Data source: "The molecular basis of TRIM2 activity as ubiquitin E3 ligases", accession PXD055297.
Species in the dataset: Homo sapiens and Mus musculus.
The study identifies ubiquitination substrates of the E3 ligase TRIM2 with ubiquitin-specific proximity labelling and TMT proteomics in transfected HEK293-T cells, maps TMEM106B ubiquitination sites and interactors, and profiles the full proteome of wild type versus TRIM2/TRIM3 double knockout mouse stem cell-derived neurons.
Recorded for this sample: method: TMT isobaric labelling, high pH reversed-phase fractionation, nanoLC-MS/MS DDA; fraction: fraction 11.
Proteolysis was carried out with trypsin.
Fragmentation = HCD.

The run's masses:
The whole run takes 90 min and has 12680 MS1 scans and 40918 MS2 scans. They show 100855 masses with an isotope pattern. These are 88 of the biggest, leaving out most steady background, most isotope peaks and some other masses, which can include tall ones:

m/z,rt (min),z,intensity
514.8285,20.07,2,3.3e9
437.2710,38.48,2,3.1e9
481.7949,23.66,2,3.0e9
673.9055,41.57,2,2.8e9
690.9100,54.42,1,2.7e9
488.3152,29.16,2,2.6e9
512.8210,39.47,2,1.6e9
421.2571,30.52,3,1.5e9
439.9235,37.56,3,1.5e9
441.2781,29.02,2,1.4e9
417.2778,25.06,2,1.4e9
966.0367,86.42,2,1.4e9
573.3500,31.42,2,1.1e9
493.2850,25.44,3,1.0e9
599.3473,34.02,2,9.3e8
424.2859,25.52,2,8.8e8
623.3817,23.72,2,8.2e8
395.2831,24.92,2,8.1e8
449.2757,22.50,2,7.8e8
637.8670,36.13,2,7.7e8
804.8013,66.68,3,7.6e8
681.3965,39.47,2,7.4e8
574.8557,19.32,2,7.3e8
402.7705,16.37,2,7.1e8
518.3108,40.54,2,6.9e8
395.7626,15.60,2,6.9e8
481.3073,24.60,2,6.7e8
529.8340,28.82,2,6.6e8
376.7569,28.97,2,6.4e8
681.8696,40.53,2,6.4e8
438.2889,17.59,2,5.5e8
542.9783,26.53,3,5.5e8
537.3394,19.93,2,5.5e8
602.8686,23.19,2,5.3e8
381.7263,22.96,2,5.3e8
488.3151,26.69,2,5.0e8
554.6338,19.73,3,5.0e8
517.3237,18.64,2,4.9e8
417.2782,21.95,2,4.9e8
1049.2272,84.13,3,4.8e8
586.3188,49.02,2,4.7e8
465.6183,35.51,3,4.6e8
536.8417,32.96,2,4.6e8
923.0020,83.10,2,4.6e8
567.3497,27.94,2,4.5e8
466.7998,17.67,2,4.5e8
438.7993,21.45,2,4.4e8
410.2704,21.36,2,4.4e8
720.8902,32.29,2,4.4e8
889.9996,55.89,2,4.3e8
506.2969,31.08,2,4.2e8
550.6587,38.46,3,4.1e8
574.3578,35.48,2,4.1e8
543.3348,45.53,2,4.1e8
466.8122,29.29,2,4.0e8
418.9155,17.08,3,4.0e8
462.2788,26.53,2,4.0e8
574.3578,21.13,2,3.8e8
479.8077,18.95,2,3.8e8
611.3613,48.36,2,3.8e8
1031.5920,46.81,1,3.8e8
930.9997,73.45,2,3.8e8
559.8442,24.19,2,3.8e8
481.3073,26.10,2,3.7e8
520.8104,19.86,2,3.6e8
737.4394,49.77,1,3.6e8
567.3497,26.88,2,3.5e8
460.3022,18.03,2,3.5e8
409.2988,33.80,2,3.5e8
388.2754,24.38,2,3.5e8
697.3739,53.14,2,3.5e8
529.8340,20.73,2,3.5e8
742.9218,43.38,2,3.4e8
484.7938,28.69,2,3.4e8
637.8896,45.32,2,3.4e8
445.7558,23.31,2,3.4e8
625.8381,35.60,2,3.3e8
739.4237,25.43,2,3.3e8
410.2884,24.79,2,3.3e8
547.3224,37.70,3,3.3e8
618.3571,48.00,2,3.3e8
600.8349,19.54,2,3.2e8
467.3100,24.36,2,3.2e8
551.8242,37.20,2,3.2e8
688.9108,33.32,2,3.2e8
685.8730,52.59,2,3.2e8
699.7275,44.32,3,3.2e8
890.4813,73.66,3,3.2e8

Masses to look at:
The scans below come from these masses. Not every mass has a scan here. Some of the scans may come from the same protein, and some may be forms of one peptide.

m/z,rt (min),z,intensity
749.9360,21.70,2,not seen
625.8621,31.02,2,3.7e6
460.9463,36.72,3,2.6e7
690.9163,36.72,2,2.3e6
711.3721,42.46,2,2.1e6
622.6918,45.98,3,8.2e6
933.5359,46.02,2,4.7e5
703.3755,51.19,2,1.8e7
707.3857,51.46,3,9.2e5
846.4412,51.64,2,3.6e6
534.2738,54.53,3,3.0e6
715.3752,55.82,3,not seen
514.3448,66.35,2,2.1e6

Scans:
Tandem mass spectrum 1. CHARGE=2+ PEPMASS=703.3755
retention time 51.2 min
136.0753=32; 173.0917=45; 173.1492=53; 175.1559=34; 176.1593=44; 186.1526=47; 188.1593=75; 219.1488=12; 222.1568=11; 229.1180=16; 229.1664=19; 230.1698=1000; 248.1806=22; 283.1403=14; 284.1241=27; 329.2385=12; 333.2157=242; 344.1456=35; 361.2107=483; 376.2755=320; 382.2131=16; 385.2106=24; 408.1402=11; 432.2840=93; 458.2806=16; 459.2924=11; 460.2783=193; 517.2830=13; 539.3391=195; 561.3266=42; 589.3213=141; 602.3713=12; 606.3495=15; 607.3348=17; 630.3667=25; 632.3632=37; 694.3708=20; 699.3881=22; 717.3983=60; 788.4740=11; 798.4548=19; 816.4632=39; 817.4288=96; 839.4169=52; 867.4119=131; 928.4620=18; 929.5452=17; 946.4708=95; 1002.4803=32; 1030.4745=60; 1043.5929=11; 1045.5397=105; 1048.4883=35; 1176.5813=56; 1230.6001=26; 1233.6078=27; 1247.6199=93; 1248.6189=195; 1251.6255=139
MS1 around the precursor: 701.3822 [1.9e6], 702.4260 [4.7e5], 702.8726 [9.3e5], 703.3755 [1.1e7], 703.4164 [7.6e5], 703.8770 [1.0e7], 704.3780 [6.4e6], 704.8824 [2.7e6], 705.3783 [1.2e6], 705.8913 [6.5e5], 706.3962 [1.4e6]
Best candidate: [+229.1629]-MVEDYYK[+229.1629] (0.95)
Source protein: Plexin-B2 (Plxnb2, B2RXS4)
Peaks accounted for: y1 at 376.28; y2 at 539.34; y4 at 817.43; y5 at 946.47; y6 at 1045.54; b1 at 361.21; b2 at 460.28; b3 at 589.32; b5 at 867.41; b6 at 1030.47; y5-H2O at 928.46; a1 at 333.22; a2 at 432.28; a3 at 561.33; a5 at 839.42; a6 at 1002.48; precursor-H2O++ at 694.37; VE internal at 229.12; VED internal at 344.15; EDY internal at 408.14; Y immonium at 136.08; whole tag at 230.17

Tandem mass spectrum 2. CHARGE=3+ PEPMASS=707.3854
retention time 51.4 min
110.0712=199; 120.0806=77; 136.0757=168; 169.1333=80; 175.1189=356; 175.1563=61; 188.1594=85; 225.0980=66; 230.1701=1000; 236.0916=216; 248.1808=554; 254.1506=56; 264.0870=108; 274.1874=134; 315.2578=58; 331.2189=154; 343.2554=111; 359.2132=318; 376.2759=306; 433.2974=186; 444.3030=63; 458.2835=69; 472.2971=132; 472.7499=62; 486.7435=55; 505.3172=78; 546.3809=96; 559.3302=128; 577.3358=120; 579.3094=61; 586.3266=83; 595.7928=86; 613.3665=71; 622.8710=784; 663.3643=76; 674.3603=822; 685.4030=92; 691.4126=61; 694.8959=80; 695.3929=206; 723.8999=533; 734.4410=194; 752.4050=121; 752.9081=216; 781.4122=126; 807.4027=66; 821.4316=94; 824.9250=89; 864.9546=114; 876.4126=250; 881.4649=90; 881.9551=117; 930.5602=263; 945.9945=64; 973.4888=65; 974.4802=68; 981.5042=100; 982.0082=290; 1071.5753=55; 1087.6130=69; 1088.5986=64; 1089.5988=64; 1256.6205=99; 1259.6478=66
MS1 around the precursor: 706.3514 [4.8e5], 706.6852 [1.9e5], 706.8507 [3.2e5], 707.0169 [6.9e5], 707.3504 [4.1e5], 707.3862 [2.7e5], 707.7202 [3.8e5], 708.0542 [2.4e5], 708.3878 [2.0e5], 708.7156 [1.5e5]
Best candidate: [+229.1629]-EISN[+0.9840]SDGTRPVGMLGK[+229.1629] (0.99)
Source protein: Pre-mRNA-splicing factor RBM22 (Rbm22, Q8BHS3)
Peaks accounted for: y1 at 376.28; y2 at 433.30; y3 at 546.38; y5 at 734.44; y7 at 930.56; y10++ at 622.87; y12++ at 723.90; y13++ at 781.41; y14++ at 824.93; y15++ at 881.46; b1 at 359.21; b2 at 472.30; b3 at 559.33; b4 at 674.36; b6 at 876.41; b9++ at 595.79; a1 at 331.22; a2 at 444.30; PVG internal at 254.15; whole tag at 230.17

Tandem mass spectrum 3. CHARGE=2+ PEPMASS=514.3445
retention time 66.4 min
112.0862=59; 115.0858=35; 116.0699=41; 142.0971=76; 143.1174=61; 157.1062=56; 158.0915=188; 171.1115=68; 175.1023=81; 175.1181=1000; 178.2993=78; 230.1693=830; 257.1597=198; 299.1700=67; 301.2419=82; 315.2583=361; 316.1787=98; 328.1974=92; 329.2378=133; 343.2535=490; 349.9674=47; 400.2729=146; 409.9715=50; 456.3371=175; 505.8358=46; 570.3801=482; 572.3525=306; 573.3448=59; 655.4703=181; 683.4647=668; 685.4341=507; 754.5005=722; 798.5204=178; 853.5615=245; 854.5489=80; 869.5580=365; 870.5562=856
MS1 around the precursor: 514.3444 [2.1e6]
Best candidate: no confident match

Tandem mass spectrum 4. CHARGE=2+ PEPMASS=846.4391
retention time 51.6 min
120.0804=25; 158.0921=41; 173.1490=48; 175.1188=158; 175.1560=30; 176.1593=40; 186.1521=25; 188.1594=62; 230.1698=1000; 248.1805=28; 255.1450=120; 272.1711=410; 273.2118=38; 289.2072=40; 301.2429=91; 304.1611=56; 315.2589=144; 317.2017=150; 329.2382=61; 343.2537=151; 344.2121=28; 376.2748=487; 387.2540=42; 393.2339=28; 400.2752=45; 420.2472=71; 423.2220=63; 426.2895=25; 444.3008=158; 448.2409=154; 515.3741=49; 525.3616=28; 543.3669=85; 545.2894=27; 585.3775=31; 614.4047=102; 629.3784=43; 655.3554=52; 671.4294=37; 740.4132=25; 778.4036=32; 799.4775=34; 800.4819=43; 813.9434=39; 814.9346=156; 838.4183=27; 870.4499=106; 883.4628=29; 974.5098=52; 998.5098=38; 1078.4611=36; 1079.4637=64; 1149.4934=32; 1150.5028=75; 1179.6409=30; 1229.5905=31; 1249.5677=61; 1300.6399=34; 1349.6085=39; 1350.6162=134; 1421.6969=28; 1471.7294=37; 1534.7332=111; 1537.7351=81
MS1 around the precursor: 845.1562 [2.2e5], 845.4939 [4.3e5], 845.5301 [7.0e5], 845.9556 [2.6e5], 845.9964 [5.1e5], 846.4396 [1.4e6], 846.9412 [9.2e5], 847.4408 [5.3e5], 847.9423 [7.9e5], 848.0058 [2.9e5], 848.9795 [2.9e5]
Best candidate: [+229.1629]-ITVAGQNC[+57.0215]AFEPR (0.99)
Source protein: Plexin-B2 (Plxnb2, B2RXS4)
Peaks accounted for: y1 at 175.12; y2 at 272.17; y9 at 1078.46; y10 at 1149.49; y12 at 1349.61; b1 at 343.25; b2 at 444.30; b3 at 543.37; b4 at 614.40; b5 at 671.43; b6 at 799.48; y1-NH3 at 158.09; y2-NH3 at 255.15; b2-H2O at 426.29; b3-H2O at 525.36; a1 at 315.26; a3 at 515.37; F immonium at 120.08; whole tag at 230.17

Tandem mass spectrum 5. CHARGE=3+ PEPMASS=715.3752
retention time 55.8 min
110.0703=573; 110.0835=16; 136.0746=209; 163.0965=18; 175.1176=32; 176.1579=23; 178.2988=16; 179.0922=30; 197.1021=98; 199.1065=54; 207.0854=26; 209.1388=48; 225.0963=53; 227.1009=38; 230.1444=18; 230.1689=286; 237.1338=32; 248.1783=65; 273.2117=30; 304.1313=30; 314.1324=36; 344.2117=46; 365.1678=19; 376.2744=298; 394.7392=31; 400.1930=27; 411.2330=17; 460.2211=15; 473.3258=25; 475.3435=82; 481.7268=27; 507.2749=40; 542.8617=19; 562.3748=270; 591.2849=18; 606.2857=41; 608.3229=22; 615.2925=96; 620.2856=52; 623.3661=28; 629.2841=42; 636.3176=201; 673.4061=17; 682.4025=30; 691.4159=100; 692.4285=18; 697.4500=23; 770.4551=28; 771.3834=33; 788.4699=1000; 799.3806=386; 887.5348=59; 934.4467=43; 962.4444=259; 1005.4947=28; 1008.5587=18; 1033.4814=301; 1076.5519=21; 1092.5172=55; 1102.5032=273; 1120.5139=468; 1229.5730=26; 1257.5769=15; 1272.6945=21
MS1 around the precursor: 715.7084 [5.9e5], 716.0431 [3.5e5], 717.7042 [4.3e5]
Best candidate: [+229.1629]-NYEYYASHVPESVK[+229.1629] (0.99)
Source protein: 3'(2'),5'-bisphosphate nucleotidase 1 (Bpnt1, Q9Z0S1)
Peaks accounted for: y1 at 376.27; y2 at 475.34; y3 at 562.37; y4 at 691.42; y5 at 788.47; y5++ at 394.74; y6 at 887.53; b1 at 344.21; b2 at 507.27; b3 at 636.32; b4 at 799.38; b5 at 962.44; b6 at 1033.48; b7 at 1120.51; b8 at 1257.58; b8++ at 629.28; y4-H2O at 673.41; y5-H2O at 770.46; b7-H2O at 1102.50; b8-H2O++ at 620.29; a3 at 608.32; a4 at 771.38; a5 at 934.45; a7 at 1092.52; a8 at 1229.57; SH-CO internal at 197.10; PE-CO internal at 199.11; SH-H2O internal at 207.09; HV-CO internal at 209.14; SH internal at 225.10; PE internal at 227.10; HV internal at 237.13; PES internal at 314.13; H immonium at 110.07; Y immonium at 136.07; whole tag at 230.17

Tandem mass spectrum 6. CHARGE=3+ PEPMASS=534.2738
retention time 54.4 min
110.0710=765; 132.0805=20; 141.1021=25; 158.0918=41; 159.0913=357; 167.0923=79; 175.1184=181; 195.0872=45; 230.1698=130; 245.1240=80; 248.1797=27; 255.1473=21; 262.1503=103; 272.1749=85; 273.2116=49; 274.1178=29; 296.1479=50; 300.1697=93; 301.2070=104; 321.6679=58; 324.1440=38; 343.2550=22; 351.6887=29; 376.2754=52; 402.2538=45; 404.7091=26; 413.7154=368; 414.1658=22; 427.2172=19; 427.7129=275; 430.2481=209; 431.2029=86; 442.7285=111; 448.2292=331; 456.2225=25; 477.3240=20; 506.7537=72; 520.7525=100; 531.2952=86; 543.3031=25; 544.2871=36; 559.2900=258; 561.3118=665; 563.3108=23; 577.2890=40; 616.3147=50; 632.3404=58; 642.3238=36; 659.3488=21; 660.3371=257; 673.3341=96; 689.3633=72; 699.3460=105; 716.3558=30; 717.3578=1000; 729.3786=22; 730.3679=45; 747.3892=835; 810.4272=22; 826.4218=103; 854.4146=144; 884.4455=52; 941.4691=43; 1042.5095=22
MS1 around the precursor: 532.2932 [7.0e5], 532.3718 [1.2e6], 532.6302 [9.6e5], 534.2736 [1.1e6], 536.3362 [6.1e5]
Best candidate: [+229.1629]-AEETGHWLWSR (0.99)
Source protein: Plexin-B2 (Plxnb2, B2RXS4)
Peaks accounted for: y1 at 175.12; y2 at 262.15; y3 at 448.23; y4 at 561.31; y5 at 747.39; y6 at 884.45; y6++ at 442.73; y7 at 941.47; y8 at 1042.51; b1 at 301.21; b2 at 430.25; b3 at 559.29; b4 at 660.34; b5 at 717.36; b6 at 854.41; b6++ at 427.71; b7++ at 520.75; b8++ at 577.29; y1-NH3 at 158.09; y2-NH3 at 245.12; y3-NH3 at 431.20; y4-H2O at 543.30; y4-NH3 at 544.29; y5-H2O at 729.38; y5-NH3 at 730.37; b4-H2O at 642.32; b5-H2O at 699.35; a1 at 273.21; a2 at 402.25; a3 at 531.30; a4 at 632.34; a5 at 689.36; a6 at 826.42; GH-CO internal at 167.09; GH internal at 195.09; WL-CO internal at 272.17; WS internal at 274.12; HW-CO internal at 296.15; WL internal at 300.17; HW internal at 324.14; H immonium at 110.07; W immonium at 159.09; whole tag at 230.17

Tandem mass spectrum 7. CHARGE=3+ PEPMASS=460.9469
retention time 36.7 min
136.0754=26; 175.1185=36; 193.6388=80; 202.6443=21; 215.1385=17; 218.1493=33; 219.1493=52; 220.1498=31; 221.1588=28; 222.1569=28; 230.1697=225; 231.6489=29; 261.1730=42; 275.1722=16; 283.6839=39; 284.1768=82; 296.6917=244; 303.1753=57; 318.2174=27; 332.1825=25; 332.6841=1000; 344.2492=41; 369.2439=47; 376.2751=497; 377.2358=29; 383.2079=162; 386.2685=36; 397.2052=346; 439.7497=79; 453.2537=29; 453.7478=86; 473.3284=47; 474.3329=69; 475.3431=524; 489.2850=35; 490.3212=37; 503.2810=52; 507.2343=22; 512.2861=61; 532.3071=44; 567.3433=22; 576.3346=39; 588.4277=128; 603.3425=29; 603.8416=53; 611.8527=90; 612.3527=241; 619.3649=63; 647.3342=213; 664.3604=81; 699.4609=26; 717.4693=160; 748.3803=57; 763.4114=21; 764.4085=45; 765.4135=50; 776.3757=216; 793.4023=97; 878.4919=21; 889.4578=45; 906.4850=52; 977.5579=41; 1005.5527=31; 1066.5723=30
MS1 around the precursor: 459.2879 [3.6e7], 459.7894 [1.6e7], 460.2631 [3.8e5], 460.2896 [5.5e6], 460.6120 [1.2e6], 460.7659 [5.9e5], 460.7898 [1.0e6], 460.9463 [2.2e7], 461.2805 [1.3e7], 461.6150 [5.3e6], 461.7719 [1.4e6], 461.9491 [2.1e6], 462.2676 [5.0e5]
Best candidate: [+229.1629]-RYDEIVK[+229.1629] (0.99)
Source protein: Elongation factor 1-alpha 2 (Eef1a2, P62631)
Peaks accounted for: y1 at 376.28; y2 at 475.34; y3 at 588.43; y4 at 717.47; b1 at 386.27; b1++ at 193.64; b2++ at 275.17; b3 at 664.36; b3++ at 332.68; b4 at 793.40; b4++ at 397.21; b5 at 906.49; b5++ at 453.75; b6 at 1005.55; b6++ at 503.28; y4-H2O at 699.46; y6-H2O at 977.56; b2-NH3 at 532.31; b3-NH3 at 647.33; b4-NH3 at 776.38; b5-NH3 at 889.46; a5 at 878.49; Y immonium at 136.08; whole tag at 230.17

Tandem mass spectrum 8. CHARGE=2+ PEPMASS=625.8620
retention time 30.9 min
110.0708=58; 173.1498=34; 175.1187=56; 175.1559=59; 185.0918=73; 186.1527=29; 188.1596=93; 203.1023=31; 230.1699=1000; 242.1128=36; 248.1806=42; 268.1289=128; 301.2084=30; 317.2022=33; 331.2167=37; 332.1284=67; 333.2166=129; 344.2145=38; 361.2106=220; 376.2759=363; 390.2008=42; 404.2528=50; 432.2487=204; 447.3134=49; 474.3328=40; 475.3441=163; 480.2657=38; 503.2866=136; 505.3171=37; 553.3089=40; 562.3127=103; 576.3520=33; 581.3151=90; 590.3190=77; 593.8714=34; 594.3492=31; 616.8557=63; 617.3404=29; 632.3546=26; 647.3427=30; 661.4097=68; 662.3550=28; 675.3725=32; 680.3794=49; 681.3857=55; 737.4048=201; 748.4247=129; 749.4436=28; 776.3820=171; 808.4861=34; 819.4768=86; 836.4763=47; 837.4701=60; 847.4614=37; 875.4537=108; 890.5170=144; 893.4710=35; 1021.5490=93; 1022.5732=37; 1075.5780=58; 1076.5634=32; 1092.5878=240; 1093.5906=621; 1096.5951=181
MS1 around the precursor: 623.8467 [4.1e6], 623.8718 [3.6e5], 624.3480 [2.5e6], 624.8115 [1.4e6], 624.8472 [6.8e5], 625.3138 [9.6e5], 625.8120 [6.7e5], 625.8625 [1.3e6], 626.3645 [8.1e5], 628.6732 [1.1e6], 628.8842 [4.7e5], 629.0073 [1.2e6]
Best candidate: [+229.1629]-MAASGVEK[+229.1629] (0.90)
Source protein: Kelch-like protein 7 (KLHL7, Q8IXQ5, Homo sapiens)
Peaks accounted for: y1 at 376.28; y2 at 505.32; y4 at 661.41; y6 at 819.48; y7 at 890.52; b1 at 361.21; b2 at 432.25; b3 at 503.29; b4 at 590.32; b5 at 647.34; b7 at 875.45; a1 at 333.22; a2 at 404.25; a7 at 847.46; precursor-H2O++ at 616.86; whole tag at 230.17

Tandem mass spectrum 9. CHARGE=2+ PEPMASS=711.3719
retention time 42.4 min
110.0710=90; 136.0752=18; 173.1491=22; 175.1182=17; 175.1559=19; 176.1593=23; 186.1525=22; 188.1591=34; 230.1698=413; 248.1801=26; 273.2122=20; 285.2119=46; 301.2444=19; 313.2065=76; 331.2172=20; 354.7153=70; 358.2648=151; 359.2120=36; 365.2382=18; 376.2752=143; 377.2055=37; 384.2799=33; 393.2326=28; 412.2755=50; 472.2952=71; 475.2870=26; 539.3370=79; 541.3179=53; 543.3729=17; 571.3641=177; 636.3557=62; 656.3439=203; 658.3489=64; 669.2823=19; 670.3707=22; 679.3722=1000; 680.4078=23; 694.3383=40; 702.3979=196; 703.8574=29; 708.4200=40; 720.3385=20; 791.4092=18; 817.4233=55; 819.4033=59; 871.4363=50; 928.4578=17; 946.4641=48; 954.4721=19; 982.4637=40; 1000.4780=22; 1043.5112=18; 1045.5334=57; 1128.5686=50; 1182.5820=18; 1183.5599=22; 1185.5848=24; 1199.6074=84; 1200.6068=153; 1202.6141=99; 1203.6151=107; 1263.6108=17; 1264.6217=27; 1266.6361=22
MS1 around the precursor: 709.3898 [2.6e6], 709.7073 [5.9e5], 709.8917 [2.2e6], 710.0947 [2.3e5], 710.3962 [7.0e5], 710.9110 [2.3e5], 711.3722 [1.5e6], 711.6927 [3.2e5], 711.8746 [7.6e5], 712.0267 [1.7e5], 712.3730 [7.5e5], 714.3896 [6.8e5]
Against scan 1, this peptide measures about 15.99 Da heavier. Shared peaks include that scan's y1, y2, y4, y5 and y6. Moved by the same mass: that scan's b1 to 377.21.
Best candidate: [+229.1629]-M[+15.9949]VEDYYK[+229.1629] (0.90)
Source protein: Plexin-B2 (Plxnb2, B2RXS4)
Peaks accounted for: y1 at 376.28; y2 at 539.34; y3 at 702.40; y4 at 817.42; y5 at 946.46; y6 at 1045.53; b1 at 377.21; b4 at 720.34; y1-H2O at 358.26; y5-H2O at 928.46; b2-CH4SO at 412.28; b3-CH4SO at 541.32; b4-CH4SO at 656.34; b5-CH4SO at 819.40; b6-CH4SO at 982.46; precursor-CH4SO++ at 679.37; Y immonium at 136.08; whole tag at 230.17

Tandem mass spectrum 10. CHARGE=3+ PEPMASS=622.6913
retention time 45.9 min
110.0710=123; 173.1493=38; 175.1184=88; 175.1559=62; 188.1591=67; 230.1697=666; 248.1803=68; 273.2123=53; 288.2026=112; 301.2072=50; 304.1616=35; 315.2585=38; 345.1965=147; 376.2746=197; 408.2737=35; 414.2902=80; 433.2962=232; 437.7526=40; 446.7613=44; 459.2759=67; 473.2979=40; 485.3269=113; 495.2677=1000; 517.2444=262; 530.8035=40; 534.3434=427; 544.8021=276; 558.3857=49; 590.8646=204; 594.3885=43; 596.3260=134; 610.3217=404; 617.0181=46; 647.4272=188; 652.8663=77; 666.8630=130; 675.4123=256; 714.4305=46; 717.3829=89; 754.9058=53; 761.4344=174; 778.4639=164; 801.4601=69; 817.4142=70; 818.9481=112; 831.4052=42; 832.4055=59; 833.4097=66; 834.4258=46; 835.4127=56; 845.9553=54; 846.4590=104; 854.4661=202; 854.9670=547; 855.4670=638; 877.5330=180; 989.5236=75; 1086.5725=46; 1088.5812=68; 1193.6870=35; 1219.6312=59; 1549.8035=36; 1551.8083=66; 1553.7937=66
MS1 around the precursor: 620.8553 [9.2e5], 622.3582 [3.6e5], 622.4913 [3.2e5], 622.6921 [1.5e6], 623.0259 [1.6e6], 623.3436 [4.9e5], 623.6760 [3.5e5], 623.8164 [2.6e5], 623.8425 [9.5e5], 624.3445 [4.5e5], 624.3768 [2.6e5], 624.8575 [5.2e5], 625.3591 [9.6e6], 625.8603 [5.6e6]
Best candidate: [+229.1629]-DGDK[+229.1629]DVMITGK[+229.1629] (0.99)
Source protein: Plexin-B2 (Plxnb2, B2RXS4)
Peaks accounted for: y1 at 376.27; y2 at 433.30; y3 at 534.34; y4 at 647.43; y5 at 778.46; y6 at 877.53; y8++ at 675.41; y10++ at 761.43; b1 at 345.20; b3 at 517.24; b4++ at 437.75; b5 at 989.52; b5++ at 495.27; b6++ at 544.80; b7 at 1219.63; b7++ at 610.32; b8++ at 666.86; b9++ at 717.38; precursor-NH3+++ at 617.02; whole tag at 230.17

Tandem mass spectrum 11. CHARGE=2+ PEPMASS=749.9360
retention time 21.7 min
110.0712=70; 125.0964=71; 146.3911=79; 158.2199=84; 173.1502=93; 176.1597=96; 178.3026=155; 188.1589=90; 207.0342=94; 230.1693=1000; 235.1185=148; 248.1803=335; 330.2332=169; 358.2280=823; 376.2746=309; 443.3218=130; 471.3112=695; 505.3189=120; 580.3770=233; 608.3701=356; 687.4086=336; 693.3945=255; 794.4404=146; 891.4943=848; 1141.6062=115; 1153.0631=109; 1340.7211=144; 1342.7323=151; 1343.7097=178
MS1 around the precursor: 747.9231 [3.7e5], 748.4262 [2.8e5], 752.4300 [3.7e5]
Best candidate: [+229.1629]-QLHPTSTEK[+229.1629] (0.99)
Source protein: Phospholipid-transporting ATPase IF (Atp11b, Q6DFW5)
Peaks accounted for: y1 at 376.27; y2 at 505.32; y4 at 693.39; y5 at 794.44; y6 at 891.49; b1 at 358.23; b2 at 471.31; b3 at 608.37; b4-H2O at 687.41; a1 at 330.23; a3 at 580.38; HP internal at 235.12; H immonium at 110.07; whole tag at 230.17

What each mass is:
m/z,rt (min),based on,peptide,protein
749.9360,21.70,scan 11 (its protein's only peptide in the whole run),[+229.1629]-QLHPTSTEK[+229.1629],Atp11b (rests on one peptide)
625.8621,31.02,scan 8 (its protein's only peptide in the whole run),[+229.1629]-MAASGVEK[+229.1629],KLHL7 (rests on one peptide)
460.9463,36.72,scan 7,[+229.1629]-RYDEIVK[+229.1629],Eef1a2
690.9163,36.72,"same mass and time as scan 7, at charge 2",[+229.1629]-RYDEIVK[+229.1629],Eef1a2
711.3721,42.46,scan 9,[+229.1629]-M[+15.9949]VEDYYK[+229.1629],Plxnb2
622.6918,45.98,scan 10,[+229.1629]-DGDK[+229.1629]DVMITGK[+229.1629],Plxnb2
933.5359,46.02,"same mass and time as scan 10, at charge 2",[+229.1629]-DGDK[+229.1629]DVMITGK[+229.1629],Plxnb2
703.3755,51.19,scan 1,[+229.1629]-MVEDYYK[+229.1629],Plxnb2
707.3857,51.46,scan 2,[+229.1629]-EISN[+0.9840]SDGTRPVGMLGK[+229.1629],Rbm22
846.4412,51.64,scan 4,[+229.1629]-ITVAGQNC[+57.0215]AFEPR,Plxnb2
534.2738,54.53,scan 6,[+229.1629]-AEETGHWLWSR,Plxnb2
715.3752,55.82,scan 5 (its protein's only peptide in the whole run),[+229.1629]-NYEYYASHVPESVK[+229.1629],Bpnt1 (rests on one peptide)
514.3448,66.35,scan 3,unassigned,-

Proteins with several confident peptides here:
- Scans 1, 4, 6, 9 and 10: 4 peptides of Plexin-B2 (Plxnb2, B2RXS4). These scans cover residues 506-516, 841-853, 1295-1305 and 1755-1761 of its 1842 residues.